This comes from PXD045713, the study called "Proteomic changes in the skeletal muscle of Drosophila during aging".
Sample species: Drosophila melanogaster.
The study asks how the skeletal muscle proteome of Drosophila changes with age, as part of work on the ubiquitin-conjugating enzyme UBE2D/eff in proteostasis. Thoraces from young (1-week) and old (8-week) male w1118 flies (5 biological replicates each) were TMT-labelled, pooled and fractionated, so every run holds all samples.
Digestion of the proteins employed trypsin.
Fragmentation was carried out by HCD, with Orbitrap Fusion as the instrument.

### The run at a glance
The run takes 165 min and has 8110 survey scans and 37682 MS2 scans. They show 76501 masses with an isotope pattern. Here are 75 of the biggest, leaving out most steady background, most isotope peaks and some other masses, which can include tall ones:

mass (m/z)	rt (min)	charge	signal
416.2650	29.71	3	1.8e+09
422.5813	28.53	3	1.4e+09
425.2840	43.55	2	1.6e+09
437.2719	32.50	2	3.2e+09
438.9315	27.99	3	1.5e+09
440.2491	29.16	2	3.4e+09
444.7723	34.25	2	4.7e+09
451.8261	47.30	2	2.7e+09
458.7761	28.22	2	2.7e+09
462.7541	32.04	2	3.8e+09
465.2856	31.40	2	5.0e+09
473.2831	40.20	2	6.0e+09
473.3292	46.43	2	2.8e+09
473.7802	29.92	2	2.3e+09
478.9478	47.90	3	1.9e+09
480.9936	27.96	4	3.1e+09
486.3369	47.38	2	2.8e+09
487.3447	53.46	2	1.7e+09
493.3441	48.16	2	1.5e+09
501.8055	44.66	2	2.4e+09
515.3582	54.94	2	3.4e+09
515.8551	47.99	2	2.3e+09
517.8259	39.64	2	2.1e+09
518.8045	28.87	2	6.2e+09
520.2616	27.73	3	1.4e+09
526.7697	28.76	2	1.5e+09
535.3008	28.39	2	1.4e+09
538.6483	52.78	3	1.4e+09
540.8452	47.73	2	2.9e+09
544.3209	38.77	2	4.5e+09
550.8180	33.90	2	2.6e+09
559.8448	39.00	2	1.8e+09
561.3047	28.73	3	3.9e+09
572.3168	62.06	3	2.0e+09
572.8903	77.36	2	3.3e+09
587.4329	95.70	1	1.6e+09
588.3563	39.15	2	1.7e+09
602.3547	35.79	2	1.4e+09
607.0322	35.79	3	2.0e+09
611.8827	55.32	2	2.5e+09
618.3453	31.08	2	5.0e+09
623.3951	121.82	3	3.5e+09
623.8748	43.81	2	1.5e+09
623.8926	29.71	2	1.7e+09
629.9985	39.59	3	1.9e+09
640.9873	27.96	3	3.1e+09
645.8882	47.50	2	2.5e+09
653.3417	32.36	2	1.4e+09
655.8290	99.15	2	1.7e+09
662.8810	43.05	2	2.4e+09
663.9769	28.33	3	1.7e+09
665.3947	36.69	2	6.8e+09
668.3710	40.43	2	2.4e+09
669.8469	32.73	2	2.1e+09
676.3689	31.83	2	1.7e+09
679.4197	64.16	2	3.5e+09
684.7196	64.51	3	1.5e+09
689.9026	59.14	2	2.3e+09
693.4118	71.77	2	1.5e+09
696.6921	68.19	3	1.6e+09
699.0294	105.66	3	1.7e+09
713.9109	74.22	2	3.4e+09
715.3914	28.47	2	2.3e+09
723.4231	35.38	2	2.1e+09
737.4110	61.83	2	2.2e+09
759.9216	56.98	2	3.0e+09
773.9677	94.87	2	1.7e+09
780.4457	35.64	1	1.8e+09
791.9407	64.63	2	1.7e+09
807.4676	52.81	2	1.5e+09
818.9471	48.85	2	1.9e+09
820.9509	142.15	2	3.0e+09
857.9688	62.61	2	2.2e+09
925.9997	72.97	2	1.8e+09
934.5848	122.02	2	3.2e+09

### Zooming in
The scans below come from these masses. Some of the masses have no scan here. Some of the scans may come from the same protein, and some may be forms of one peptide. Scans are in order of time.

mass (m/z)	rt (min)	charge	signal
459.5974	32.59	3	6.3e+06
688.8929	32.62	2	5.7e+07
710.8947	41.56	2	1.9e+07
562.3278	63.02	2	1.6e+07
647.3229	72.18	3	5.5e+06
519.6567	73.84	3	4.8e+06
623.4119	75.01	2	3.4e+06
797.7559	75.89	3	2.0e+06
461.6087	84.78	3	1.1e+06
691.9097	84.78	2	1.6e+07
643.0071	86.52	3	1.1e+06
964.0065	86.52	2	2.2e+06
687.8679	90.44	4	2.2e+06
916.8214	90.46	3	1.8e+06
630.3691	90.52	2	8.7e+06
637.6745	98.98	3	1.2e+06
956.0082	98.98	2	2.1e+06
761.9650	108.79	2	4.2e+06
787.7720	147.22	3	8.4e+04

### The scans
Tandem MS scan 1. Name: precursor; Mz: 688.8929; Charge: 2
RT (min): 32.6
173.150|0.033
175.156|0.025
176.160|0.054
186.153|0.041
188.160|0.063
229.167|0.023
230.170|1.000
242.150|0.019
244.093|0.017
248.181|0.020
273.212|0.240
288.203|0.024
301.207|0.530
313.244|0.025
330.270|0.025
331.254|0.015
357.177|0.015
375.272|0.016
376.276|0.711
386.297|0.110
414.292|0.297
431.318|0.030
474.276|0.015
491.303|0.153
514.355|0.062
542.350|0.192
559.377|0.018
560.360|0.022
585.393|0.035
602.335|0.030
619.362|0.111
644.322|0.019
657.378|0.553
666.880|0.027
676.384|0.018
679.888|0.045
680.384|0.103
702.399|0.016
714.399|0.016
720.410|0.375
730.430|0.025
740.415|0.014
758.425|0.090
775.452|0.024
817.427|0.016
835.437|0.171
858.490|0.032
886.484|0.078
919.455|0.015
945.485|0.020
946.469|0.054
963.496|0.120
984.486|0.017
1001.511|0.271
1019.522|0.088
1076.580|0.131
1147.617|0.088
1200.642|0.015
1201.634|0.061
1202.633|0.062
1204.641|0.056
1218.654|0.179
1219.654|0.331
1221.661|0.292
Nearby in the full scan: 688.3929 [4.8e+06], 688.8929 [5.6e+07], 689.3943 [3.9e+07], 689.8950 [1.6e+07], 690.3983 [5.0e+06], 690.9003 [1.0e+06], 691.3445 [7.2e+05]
Peptide matches:
#1 (+229.16)-ALQDTQDK(+229.16) (confidence 0.99)
Fragment matches: {"cleaved tag": 230.170, "y1": 376.276, "b4": 657.378, "b1": 301.207, "y4": 720.410, "b2": 414.292, "b7": 1001.511, "a1": 273.212, "b3": 542.350, "y5": 835.437, "y2": 491.303, "y7": 1076.580, "y6": 963.496, "y3": 619.362, "a2": 386.297, "parent-NH3²⁺": 680.384, "b5": 758.425, "b6": 886.484, "a3": 514.355, "y6-NH3": 946.469, "parent-H2O²⁺": 679.888, "a6": 858.490, "y3-NH3": 602.335, "a5": 730.430, "y6-H2O": 945.485, "LQ internal": 242.150, "b7-NH3": 984.486, "QD internal": 244.093, "y5-H2O": 817.427, "y4-H2O": 702.399, "y2-NH3": 474.276, "LQD internal": 357.177, "b5-H2O": 740.415}

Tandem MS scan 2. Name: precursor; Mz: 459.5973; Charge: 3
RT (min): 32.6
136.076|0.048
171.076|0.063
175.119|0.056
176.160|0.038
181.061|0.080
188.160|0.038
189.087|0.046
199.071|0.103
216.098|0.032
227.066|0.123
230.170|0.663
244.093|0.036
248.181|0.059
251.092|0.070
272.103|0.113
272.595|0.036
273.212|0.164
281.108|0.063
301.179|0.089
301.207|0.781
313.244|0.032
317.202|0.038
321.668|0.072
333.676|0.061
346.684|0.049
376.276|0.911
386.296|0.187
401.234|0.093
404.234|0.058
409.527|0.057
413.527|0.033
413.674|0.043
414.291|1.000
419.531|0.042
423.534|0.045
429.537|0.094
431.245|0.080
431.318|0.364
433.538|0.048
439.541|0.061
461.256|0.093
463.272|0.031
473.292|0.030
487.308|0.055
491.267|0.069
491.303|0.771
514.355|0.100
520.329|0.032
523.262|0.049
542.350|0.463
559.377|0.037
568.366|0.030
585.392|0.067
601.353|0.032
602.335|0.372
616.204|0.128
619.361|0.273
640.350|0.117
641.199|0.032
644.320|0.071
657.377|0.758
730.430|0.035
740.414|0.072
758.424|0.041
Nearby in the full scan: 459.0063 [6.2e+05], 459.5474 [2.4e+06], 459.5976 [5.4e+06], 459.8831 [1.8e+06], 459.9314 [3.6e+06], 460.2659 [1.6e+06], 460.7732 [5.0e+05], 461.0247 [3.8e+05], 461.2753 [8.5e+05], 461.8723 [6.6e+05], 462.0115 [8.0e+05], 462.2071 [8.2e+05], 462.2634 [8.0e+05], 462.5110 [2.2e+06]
Same neutral mass as scan 1, at another charge and at about the same time. The peaks in common include scan 1's b1, b2, b3, b4, b5, y1, y2 and y3.
Peptide matches:
#1 (+229.16)-ALQDTQDK(+229.16) (confidence 0.99)
Fragment matches: {"b2": 414.291, "y1": 376.276, "b1": 301.207, "y2": 491.303, "b4": 657.377, "cleaved tag": 230.170, "b3": 542.350, "y3-NH3": 602.335, "y3": 619.361, "a2": 386.296, "a1": 273.212, "b4-NH3": 640.350, "a3": 514.355, "y3-H2O²⁺": 301.179, "b5-H2O": 740.414, "b5": 758.424, "QD internal": 244.093, "a5": 730.430, "QD-CO internal": 216.098, "y3-H2O": 601.353, "y2-H2O": 473.292}

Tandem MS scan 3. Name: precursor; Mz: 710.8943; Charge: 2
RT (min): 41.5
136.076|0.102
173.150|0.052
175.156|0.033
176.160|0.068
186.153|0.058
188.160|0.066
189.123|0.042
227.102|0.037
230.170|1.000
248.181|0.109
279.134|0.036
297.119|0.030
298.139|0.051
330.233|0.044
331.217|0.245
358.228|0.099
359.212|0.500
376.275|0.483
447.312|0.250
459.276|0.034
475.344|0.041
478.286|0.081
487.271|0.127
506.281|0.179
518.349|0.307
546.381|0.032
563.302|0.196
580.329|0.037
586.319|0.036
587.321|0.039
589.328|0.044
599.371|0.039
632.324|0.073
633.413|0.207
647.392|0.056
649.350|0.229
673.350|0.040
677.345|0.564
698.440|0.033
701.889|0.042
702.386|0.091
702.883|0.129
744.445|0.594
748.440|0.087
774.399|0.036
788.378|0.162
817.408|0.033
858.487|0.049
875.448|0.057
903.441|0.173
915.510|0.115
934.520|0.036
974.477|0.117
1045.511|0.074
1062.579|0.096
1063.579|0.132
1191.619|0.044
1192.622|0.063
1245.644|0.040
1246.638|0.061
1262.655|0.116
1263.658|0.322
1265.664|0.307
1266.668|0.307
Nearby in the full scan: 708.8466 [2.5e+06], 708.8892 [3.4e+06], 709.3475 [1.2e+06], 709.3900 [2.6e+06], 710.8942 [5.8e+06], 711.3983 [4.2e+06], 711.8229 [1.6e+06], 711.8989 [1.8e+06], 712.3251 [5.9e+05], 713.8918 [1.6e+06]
Peptide matches:
#1 (+229.16)-EFGNPEAAK(+229.16) (confidence 0.99)
Fragment matches: {"cleaved tag": 230.170, "y5": 744.445, "b4": 677.345, "b1": 359.212, "y1": 376.275, "y3": 518.349, "y2": 447.312, "a1": 331.217, "a4": 649.350, "b3": 563.302, "b2": 506.281, "b6": 903.441, "parent-NH3²⁺+i": 702.883, "b7": 974.477, "y7": 915.510, "y8": 1062.579, "parent-NH3²⁺": 702.386, "a2": 478.286, "b8": 1045.511, "a6": 875.448, "y4": 647.392, "PEA internal": 298.139, "y6": 858.487, "parent-H2O²⁺": 701.889, "PE internal": 227.102, "b5": 774.399}

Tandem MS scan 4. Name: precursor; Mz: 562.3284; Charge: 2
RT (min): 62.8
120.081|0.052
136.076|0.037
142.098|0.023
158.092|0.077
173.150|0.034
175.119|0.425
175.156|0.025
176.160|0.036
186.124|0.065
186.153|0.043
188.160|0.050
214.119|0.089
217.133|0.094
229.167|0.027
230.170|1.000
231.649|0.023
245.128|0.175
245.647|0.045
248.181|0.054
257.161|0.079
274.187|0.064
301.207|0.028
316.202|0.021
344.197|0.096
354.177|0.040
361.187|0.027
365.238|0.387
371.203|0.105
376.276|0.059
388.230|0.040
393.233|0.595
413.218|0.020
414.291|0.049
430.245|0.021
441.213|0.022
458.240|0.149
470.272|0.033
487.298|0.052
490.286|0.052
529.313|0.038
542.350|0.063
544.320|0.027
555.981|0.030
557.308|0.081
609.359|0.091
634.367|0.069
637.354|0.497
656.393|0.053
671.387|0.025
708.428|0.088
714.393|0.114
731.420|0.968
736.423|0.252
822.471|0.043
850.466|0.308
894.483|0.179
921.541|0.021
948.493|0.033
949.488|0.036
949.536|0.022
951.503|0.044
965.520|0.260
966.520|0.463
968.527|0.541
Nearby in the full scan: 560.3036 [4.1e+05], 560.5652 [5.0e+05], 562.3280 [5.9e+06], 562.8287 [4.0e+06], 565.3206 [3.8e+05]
Peptide matches:
#1 (+229.16)-YPFVNVR (confidence 0.99)
Fragment matches: {"cleaved tag": 230.170, "y6": 731.420, "b1": 393.233, "b3": 637.354, "y1": 175.119, "a1": 365.238, "b5": 850.466, "b4": 736.423, "PF internal": 245.128, "PFVN internal": 458.240, "y6-NH3": 714.393, "y3-NH3": 371.203, "PFV internal": 344.197, "PF-CO internal": 217.133, "a3": 609.359, "VN internal": 214.119, "a4": 708.428, "PFVNV internal": 557.308, "y2-NH3": 257.161, "y1-NH3": 158.092, "y5": 634.367, "VN-CO internal": 186.124, "y2": 274.187, "immonium F": 120.081, "y4": 487.298, "b2": 490.286, "a5": 822.471, "y3": 388.230, "immonium Y": 136.076, "y4-NH3": 470.272, "FVN internal": 361.187, "b6": 949.536, "a6": 921.541}

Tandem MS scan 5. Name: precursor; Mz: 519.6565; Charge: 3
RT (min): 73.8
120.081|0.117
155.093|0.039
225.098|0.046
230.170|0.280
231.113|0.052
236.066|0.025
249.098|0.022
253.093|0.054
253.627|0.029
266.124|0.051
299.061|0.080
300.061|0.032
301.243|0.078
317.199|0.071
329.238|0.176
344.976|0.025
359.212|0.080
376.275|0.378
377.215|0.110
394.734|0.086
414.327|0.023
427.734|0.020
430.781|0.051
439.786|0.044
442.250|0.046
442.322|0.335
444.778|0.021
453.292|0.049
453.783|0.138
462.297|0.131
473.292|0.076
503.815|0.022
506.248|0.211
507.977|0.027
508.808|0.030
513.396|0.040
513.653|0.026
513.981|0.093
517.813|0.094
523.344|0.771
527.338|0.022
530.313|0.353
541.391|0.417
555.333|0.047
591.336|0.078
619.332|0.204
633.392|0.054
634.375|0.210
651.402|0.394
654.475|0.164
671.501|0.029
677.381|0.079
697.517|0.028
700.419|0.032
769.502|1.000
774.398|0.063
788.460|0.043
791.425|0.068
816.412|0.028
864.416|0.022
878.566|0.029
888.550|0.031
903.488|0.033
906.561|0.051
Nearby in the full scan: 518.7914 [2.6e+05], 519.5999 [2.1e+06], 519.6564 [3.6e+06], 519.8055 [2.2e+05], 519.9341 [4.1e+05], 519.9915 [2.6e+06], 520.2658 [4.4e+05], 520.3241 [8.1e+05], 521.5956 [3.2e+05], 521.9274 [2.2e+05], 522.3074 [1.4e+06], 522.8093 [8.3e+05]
Peptide matches:
#1 (+229.16)-VLVLDHQFK(+229.16) (confidence 0.99)
Fragment matches: {"b5": 769.502, "y2": 523.344, "b3": 541.391, "y3": 651.402, "y1": 376.275, "b2": 442.322, "cleaved tag": 230.170, "y3-NH3": 634.375, "b1": 329.238, "b4": 654.475, "b6²⁺": 453.783, "immonium F": 120.081, "b7²⁺": 517.813, "parent-NH3³⁺": 513.981, "y4²⁺": 394.734, "a1": 301.243, "y3-H2O": 633.392, "DH internal": 253.093, "HQ internal": 266.124, "b6": 906.561, "DH-CO internal": 225.098, "y4": 788.460, "a3": 513.396, "y5": 903.488, "b6-H2O": 888.550, "b7-H2O²⁺": 508.808, "a6": 878.566, "parent-H2O³⁺": 513.653, "a2": 414.327, "b6-H2O²⁺": 444.778}

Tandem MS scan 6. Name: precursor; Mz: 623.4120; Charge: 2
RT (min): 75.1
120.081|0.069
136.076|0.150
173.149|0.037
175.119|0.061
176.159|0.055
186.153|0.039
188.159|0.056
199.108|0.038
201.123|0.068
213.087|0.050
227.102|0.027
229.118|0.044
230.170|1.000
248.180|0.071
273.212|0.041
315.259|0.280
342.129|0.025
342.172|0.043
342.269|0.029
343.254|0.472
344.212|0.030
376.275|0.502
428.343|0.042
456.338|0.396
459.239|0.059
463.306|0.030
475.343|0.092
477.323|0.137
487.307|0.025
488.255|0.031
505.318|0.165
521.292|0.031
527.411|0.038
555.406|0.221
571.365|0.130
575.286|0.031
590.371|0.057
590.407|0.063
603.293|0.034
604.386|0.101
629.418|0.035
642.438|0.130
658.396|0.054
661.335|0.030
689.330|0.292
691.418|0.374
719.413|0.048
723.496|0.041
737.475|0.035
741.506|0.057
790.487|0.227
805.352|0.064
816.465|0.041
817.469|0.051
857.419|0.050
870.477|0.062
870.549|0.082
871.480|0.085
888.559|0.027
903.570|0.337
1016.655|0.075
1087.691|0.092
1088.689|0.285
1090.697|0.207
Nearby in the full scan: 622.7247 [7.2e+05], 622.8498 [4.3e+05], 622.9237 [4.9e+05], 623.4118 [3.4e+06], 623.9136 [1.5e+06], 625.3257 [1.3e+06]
Peptide matches:
#1 (+229.16)-ILVSVEK(+229.16) (confidence 0.99)
Fragment matches: {"cleaved tag": 230.170, "y1": 376.275, "b1": 343.254, "b2": 456.338, "y4": 691.418, "y6": 903.570, "a1": 315.259, "y5": 790.487, "b3": 555.406, "y2": 505.318, "b4": 642.438, "y3": 604.386, "b6": 870.549, "VE-CO internal": 201.123, "b5": 741.506, "VE internal": 229.118, "a2": 428.343, "b5-H2O": 723.496, "a3": 527.411, "y2-H2O": 487.307}

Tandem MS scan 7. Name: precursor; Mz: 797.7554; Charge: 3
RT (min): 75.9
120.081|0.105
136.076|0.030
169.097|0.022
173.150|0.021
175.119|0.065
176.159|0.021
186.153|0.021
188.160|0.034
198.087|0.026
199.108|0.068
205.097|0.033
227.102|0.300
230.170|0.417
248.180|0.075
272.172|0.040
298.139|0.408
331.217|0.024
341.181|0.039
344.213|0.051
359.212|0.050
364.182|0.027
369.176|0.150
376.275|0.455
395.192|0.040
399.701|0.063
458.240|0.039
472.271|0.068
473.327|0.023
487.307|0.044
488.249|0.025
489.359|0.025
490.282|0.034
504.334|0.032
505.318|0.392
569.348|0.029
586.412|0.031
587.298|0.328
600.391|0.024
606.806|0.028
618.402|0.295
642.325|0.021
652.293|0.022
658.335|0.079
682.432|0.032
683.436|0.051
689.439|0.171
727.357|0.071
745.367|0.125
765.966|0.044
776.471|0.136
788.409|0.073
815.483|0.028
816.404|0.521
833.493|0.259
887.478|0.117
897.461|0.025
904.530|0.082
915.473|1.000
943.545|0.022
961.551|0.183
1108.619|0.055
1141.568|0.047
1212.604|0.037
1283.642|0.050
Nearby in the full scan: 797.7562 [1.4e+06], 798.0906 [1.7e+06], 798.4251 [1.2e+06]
Peptide matches:
#1 (+229.16)-NQDASAVPEAAFGAGSAIEK(+229.16) (confidence 0.99)
Fragment matches: {"b7": 915.473, "b6": 816.404, "y1": 376.275, "cleaved tag": 230.170, "PEA internal": 298.139, "y2": 505.318, "b3": 587.298, "PE internal": 227.102, "y3": 618.402, "y6": 833.493, "y8": 961.551, "y4": 689.439, "PEAA internal": 369.176, "y5": 776.471, "b5": 745.367, "a7": 887.478, "immonium F": 120.081, "y7": 904.530, "b4": 658.335, "a6": 788.409, "b5-H2O": 727.357, "b2": 472.271, "PE-CO internal": 199.108, "y9": 1108.619, "b1": 344.213, "b11": 1283.642, "b9": 1141.568, "y2-H2O": 487.307, "b10": 1212.604, "FG internal": 205.097, "y6-H2O": 815.483, "b7-H2O": 897.461, "y3-H2O": 600.391, "y8-H2O": 943.545}

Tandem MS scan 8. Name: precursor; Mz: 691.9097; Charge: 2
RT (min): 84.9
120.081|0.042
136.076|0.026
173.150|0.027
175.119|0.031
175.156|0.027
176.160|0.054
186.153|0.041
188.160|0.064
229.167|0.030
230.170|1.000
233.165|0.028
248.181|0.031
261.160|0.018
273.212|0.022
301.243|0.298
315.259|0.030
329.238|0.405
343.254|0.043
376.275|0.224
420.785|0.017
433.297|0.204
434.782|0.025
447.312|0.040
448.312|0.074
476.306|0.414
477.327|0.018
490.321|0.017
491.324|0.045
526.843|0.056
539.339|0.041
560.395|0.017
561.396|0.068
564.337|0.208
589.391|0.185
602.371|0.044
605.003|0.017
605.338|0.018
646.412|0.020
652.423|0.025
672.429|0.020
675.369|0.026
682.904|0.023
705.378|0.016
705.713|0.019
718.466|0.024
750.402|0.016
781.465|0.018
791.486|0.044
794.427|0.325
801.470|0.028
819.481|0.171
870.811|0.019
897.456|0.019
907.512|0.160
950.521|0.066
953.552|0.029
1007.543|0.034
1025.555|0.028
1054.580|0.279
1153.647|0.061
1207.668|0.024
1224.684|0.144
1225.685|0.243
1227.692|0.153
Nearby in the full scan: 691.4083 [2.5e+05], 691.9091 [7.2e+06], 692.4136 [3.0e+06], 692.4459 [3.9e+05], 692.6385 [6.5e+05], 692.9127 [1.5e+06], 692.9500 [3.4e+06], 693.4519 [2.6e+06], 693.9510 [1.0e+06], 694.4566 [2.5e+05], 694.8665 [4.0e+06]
Peptide matches:
#1 (+229.16)-VFITEMGK(+229.16) (confidence 0.99)
Fragment matches: {"cleaved tag": 230.170, "b2": 476.306, "b1": 329.238, "y5": 794.427, "a1": 301.243, "y7": 1054.580, "y1": 376.275, "y3": 564.337, "y2": 433.297, "b3": 589.391, "b5": 819.481, "y6": 907.512, "a2": 448.312, "a3": 561.396, "b6": 950.521, "a5": 791.486, "immonium F": 120.081, "b7": 1007.543, "FI-CO internal": 233.165, "b5-H2O": 801.470, "y4-H2O": 675.369, "parent-H2O²⁺": 682.904, "b4-H2O": 672.429, "FI internal": 261.160}

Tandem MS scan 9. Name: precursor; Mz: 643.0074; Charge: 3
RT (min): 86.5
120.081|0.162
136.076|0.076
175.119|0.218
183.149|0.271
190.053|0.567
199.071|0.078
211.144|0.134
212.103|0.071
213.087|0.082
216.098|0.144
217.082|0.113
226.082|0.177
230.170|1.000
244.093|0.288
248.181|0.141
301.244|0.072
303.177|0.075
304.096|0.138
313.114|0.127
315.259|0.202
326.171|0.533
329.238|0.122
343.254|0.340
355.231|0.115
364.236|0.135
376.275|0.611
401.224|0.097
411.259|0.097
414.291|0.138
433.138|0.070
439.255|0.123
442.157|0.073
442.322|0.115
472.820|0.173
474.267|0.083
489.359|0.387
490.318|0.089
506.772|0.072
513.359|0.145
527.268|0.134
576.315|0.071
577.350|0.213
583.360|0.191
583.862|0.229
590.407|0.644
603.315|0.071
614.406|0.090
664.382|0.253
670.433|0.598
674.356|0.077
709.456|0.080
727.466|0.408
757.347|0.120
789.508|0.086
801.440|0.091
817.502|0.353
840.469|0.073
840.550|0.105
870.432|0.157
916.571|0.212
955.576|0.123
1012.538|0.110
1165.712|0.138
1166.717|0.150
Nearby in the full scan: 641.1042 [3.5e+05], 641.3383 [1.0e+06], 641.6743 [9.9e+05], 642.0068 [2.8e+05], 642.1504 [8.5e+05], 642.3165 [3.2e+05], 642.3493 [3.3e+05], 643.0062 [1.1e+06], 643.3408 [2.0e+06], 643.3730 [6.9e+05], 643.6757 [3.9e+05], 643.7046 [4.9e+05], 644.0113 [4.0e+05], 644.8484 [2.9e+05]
Peptide matches:
#1 (+42.01)-M(+15.99)NESEIPIDIHTLK(+229.16) (confidence 0.99)
Fragment matches: {"cleaved tag": 230.170, "y3": 590.407, "y1": 376.275, "b1": 190.053, "PID internal": 326.171, "y4": 727.466, "y2": 489.359, "y8²⁺+i": 583.862, "y8²⁺": 583.360, "y8+i": 1166.717, "y8": 1165.712, "b2": 304.096, "y4²⁺": 364.236, "IPID internal": 439.255, "y6": 955.576, "y4-H2O²⁺": 355.231, "y5": 840.550, "y4-H2O": 709.456, "PIDIH internal": 576.315, "b3": 433.138}
Further peaks fit a co-eluting peptide: (+229.16)-VILDFVPNHSSNK(+229.16) (3+), giving b2 442.322, y2 490.318, y3 577.350, y4 664.382, b4 670.433, y5 801.440, b5 817.502, b6 916.571, y7 1012.538

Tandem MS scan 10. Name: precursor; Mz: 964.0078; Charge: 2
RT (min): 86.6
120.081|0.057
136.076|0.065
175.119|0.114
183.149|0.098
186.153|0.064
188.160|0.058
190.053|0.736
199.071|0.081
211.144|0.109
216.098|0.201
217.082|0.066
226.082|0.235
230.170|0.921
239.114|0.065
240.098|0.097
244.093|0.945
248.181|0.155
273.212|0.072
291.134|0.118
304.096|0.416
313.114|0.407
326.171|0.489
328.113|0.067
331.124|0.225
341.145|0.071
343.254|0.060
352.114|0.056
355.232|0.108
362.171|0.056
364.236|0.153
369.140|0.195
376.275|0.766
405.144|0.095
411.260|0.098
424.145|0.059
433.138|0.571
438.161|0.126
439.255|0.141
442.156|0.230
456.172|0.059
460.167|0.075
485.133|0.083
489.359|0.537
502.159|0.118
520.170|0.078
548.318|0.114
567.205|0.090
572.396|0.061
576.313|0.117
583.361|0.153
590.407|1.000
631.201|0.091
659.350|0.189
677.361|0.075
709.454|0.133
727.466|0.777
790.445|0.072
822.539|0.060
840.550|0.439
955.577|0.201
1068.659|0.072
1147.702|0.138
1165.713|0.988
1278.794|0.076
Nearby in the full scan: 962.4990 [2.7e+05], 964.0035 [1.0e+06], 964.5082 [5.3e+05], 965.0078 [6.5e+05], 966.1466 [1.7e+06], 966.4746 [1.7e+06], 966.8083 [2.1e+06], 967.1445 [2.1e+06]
The same neutral mass as scan 9, in a different charge state and at about the same time. Shared peaks include that scan's y1, y2, y3, y4, y5, y6, y8 and y8²⁺.
Peptide matches:
#1 (+42.01)-M(+15.99)NESEIPIDIHTLK(+229.16) (confidence 0.99)
Fragment matches: {"y3": 590.407, "y8": 1165.713, "NE internal": 244.093, "cleaved tag": 230.170, "y4": 727.466, "y1": 376.275, "b1": 190.053, "b3": 433.138, "y2": 489.359, "PID internal": 326.171, "y5": 840.550, "b2": 304.096, "NES-H2O internal": 313.114, "NE-H2O internal": 226.082, "NES internal": 331.124, "y6": 955.577, "NE-CO internal": 216.098, "b3-CH4SO": 369.140, "y8²⁺": 583.361, "IPID internal": 439.255, "y8-H2O": 1147.702, "y4-H2O": 709.454, "b4-H2O": 502.159, "PIDIH internal": 576.313, "IP internal": 211.144, "IP-CO internal": 183.149, "b2-CH4SO": 240.098, "a3": 405.144, "b5-H2O": 631.201, "ES-H2O internal": 199.071, "b4": 520.170, "y9": 1278.794, "PIDIHT internal": 677.361, "NESE internal": 460.167, "y7": 1068.659, "ES internal": 217.082, "HT internal": 239.114, "y3-H2O": 572.396, "y5-H2O": 822.539, "b4-CH4SO": 456.172}

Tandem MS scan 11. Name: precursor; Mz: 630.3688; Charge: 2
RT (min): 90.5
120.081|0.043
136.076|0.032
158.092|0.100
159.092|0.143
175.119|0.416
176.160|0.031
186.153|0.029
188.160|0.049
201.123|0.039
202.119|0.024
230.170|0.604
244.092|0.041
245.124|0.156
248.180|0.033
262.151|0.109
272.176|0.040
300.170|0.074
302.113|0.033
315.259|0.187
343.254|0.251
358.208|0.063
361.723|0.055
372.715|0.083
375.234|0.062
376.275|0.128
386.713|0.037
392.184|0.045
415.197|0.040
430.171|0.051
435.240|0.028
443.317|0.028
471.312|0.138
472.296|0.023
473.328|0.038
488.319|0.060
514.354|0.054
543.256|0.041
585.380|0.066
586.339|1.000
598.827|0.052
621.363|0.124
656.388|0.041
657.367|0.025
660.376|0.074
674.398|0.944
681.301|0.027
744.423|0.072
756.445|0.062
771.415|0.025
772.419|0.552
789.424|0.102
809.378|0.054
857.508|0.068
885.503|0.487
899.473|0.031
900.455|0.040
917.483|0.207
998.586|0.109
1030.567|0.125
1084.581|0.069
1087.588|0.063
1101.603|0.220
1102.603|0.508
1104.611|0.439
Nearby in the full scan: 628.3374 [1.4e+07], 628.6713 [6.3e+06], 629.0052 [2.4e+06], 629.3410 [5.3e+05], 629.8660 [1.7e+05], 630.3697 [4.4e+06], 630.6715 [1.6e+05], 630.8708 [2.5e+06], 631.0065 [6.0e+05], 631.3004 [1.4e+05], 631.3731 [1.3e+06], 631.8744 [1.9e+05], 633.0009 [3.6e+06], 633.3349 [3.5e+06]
Peptide matches:
#1 (+229.16)-LQDWLISR (confidence 0.99)
Fragment matches: {"b3": 586.339, "y5": 674.398, "cleaved tag": 230.170, "b4": 772.419, "b5": 885.503, "y1": 175.119, "b1": 343.254, "y7": 917.483, "a1": 315.259, "y2-NH3": 245.124, "immonium W": 159.092, "b2": 471.312, "parent-H2O²⁺": 621.363, "b6": 998.586, "y2": 262.151, "y6": 789.424, "y1-NH3": 158.092, "WL internal": 300.170, "a4": 744.423, "a5": 857.508, "y3-NH3": 358.208, "y3": 375.234, "y4": 488.319, "QDW internal": 430.171, "y5-H2O": 656.388, "QDWL internal": 543.256, "QD internal": 244.092, "WL-CO internal": 272.176, "y7-NH3": 900.455, "DWL internal": 415.197, "IS internal": 201.123, "DW internal": 302.113, "y7-H2O": 899.473, "a2": 443.317, "y5-NH3": 657.367, "y6-H2O": 771.415}

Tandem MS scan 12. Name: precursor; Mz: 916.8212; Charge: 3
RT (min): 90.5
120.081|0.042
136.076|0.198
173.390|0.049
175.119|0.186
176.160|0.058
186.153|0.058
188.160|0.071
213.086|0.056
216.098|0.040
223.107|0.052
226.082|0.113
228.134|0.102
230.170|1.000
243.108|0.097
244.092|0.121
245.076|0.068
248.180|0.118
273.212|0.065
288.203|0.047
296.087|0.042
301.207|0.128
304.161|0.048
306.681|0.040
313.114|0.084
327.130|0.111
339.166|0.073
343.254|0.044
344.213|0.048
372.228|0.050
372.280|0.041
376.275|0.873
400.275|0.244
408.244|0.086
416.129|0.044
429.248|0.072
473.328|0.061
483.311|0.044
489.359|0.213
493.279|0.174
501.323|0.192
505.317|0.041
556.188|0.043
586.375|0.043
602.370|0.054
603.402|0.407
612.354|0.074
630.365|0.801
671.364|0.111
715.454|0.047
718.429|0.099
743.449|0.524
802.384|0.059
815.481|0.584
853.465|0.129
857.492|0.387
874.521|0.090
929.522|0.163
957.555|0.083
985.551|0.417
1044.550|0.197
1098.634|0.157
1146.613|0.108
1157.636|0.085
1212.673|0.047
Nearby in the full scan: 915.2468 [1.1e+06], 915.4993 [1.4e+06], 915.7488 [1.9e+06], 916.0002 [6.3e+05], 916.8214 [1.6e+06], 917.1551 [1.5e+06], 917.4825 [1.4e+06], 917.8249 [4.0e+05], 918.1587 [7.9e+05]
Peptide matches:
#1 (+229.16)-AVTELNQLNESYIDNPDNIK(+229.16) (confidence 0.99)
Fragment matches: {"cleaved tag": 230.170, "y1": 376.275, "b4": 630.365, "y5": 815.481, "b5": 743.449, "b7": 985.551, "y3": 603.402, "b6": 857.492, "b2": 400.275, "y2": 489.359, "immonium Y": 136.076, "y7": 1044.550, "b3": 501.323, "y6": 929.522, "b8": 1098.634, "b1": 301.207, "NE internal": 244.092, "NE-H2O internal": 226.082, "DNP internal": 327.130, "LN internal": 228.134, "y4": 718.429, "NQ internal": 243.108, "y5²⁺": 408.244, "y8": 1157.636, "a7": 957.555, "b4-H2O": 612.354, "a1": 273.212, "a3": 473.328, "PD internal": 213.086, "a4": 602.370, "b9": 1212.673, "a5": 715.454, "b3-H2O": 483.311, "y3-NH3": 586.375, "a2": 372.280, "NE-CO internal": 216.098}

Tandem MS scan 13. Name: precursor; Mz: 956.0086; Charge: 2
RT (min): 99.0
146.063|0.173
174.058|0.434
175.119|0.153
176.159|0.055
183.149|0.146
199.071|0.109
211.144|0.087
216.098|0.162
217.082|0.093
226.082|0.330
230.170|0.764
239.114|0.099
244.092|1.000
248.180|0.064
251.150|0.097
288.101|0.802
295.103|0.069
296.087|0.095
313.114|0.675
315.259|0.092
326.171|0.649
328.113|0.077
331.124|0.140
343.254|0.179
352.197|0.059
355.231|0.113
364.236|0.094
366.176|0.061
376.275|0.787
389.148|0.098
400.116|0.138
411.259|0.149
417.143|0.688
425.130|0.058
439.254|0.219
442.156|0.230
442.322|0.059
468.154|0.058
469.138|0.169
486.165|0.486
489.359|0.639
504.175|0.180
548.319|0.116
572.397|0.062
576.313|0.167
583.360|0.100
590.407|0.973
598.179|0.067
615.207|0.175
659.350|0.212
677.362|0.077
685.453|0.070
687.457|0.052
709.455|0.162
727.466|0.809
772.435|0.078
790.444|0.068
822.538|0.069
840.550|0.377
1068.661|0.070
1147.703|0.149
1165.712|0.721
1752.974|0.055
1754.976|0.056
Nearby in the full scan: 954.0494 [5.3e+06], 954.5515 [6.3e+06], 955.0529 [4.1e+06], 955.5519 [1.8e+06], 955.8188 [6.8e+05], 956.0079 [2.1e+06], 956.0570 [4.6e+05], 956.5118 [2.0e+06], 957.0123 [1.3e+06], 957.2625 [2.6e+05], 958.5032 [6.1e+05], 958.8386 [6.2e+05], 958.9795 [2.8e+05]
Compared with scan 9, the neutral mass is about 16.00 Da lighter. Shared peaks include scan 9's y1, y2, y3, y4, y5, y8 and y8²⁺. Shifted by that mass: scan 9's b1 to 174.058, b2 to 288.101, b3 to 417.143.
Peptide matches:
#1 (+42.01)-MNESEIPIDIHTLK(+229.16) (confidence 0.99)
Fragment matches: {"NE internal": 244.092, "y3": 590.407, "y4": 727.466, "b2": 288.101, "y1": 376.275, "cleaved tag": 230.170, "y8": 1165.712, "b3": 417.143, "NES-H2O internal": 313.114, "PID internal": 326.171, "y2": 489.359, "b4-H2O": 486.165, "b1": 174.058, "y5": 840.550, "NE-H2O internal": 226.082, "IPID internal": 439.254, "b4": 504.175, "b5-H2O": 615.207, "a1": 146.063, "PIDIH internal": 576.313, "NE-CO internal": 216.098, "y4-H2O": 709.455, "y8-H2O": 1147.703, "IP-CO internal": 183.149, "NES internal": 331.124, "b3-NH3": 400.116, "ES-H2O internal": 199.071, "y8²⁺": 583.360, "HT internal": 239.114, "a3": 389.148, "IH internal": 251.150, "ES internal": 217.082, "IP internal": 211.144, "PIDIHT internal": 677.362, "y7": 1068.661, "y5-H2O": 822.538, "y3-H2O": 572.397, "DIH internal": 366.176, "IHT internal": 352.197}

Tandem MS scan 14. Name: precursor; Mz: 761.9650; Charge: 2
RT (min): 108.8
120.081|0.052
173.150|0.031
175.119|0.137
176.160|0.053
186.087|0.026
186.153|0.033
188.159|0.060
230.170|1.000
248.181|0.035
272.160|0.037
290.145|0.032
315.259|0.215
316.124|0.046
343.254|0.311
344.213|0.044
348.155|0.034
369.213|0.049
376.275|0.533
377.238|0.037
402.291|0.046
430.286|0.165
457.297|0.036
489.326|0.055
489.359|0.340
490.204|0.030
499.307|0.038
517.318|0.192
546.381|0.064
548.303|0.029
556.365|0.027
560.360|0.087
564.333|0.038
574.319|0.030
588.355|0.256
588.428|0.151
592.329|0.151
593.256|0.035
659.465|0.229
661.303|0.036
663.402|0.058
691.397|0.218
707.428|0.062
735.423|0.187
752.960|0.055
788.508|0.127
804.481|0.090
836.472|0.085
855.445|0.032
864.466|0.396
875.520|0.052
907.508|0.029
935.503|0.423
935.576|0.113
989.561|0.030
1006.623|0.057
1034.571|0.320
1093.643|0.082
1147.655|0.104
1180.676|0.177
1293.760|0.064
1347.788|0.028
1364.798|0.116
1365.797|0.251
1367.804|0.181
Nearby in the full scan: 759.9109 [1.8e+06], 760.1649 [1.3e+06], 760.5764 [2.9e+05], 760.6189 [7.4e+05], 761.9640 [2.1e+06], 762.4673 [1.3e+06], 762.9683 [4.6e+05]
Peptide matches:
#1 (+229.16)-LSSAFEAVLK(+229.16) (confidence 0.99)
Fragment matches: {"cleaved tag": 230.170, "y1": 376.275, "b7": 935.503, "b6": 864.466, "y2": 489.359, "b8": 1034.571, "b1": 343.254, "b4": 588.355, "y4": 659.465, "a1": 315.259, "b3": 517.318, "b5": 735.423, "y9": 1180.676, "b2": 430.286, "y3": 588.428, "y5": 788.508, "y6": 935.576, "b9": 1147.655, "a4": 560.360, "a6": 836.472, "y8": 1093.643, "a5": 707.428, "parent-H2O²⁺": 752.960, "a3": 489.326, "immonium F": 120.081, "a2": 402.291, "b3-H2O": 499.307, "AFE internal": 348.155, "a7": 907.508}

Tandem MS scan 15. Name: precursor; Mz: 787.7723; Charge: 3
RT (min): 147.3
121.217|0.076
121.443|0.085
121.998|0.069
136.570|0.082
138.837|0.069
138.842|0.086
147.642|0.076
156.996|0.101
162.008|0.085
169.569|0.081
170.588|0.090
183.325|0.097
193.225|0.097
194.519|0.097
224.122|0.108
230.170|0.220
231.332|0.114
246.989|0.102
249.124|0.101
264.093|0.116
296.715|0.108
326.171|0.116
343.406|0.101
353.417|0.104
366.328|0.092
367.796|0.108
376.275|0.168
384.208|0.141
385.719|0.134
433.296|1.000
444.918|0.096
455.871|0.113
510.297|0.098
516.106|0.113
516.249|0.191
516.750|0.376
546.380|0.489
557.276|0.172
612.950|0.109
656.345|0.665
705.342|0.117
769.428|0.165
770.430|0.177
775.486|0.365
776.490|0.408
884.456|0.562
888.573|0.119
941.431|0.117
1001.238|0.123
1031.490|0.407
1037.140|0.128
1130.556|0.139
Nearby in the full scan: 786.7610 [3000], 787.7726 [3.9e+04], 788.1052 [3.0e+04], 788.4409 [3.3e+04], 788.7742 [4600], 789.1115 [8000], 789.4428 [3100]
Peptide matches:
#1 (+229.16)-DPDVLDM(+15.99)VIETLTQIGK(+229.16) (confidence 0.99)
Fragment matches: {"y2": 433.296, "b4": 656.345, "b6": 884.456, "y3": 546.380, "b7": 1031.490, "y5": 775.486, "cleaved tag": 230.170, "b3": 557.276, "y1": 376.275, "b5": 769.428, "b8": 1130.556, "y6": 888.573}

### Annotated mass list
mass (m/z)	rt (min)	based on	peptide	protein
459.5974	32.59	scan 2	(+229.16)-ALQDTQDK(+229.16)	RE10908p (Q5BIA9)
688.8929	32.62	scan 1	(+229.16)-ALQDTQDK(+229.16)	RE10908p (Q5BIA9)
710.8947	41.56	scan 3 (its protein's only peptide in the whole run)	(+229.16)-EFGNPEAAK(+229.16)	GH10306p (Q8SXC0) (rests on one peptide)
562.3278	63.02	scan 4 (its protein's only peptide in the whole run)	(+229.16)-YPFVNVR	Fmr1 (rests on one peptide)
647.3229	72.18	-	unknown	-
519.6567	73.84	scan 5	(+229.16)-VLVLDHQFK(+229.16)	tst
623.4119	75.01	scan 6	(+229.16)-ILVSVEK(+229.16)	CG30291
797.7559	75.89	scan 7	(+229.16)-NQDASAVPEAAFGAGSAIEK(+229.16)	RE10908p (Q5BIA9)
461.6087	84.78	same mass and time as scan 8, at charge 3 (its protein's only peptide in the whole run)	(+229.16)-VFITEMGK(+229.16)	Cse1 (rests on one peptide)
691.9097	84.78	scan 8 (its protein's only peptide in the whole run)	(+229.16)-VFITEMGK(+229.16)	Cse1 (rests on one peptide)
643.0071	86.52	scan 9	(+42.01)-M(+15.99)NESEIPIDIHTLK(+229.16)	CG30291
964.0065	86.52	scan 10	(+42.01)-M(+15.99)NESEIPIDIHTLK(+229.16)	CG30291
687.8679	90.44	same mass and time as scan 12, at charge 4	(+229.16)-AVTELNQLNESYIDNPDNIK(+229.16)	tst
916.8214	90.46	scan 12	(+229.16)-AVTELNQLNESYIDNPDNIK(+229.16)	tst
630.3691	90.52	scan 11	(+229.16)-LQDWLISR	CG30291
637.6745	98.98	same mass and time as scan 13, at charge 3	(+42.01)-MNESEIPIDIHTLK(+229.16)	CG30291
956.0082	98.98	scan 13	(+42.01)-MNESEIPIDIHTLK(+229.16)	CG30291
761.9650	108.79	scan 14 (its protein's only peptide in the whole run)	(+229.16)-LSSAFEAVLK(+229.16)	Rint1 (rests on one peptide)
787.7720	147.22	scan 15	(+229.16)-DPDVLDM(+15.99)VIETLTQIGK(+229.16)	RE10908p (Q5BIA9)

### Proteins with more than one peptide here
- Scans 1, 2, 7 and 15: 3 peptides of RE10908p (Dmel\CG8613, Q5BIA9). These scans cover residues 240-259, 302-318 and 621-628 of its 808 residues.
- Scans 5 and 12: 2 peptides of Putative helicase Ski2 (tst, Q9BI21). These scans cover residues 822-830 and 913-932 of its 1197 residues.
- Scans 6, 9, 10, 11 and 13: 3 peptides of CDK5RAP3 protein homolog (CG30291, Q95SK3). These scans cover residues 1-22 and 404-410 of its 509 residues.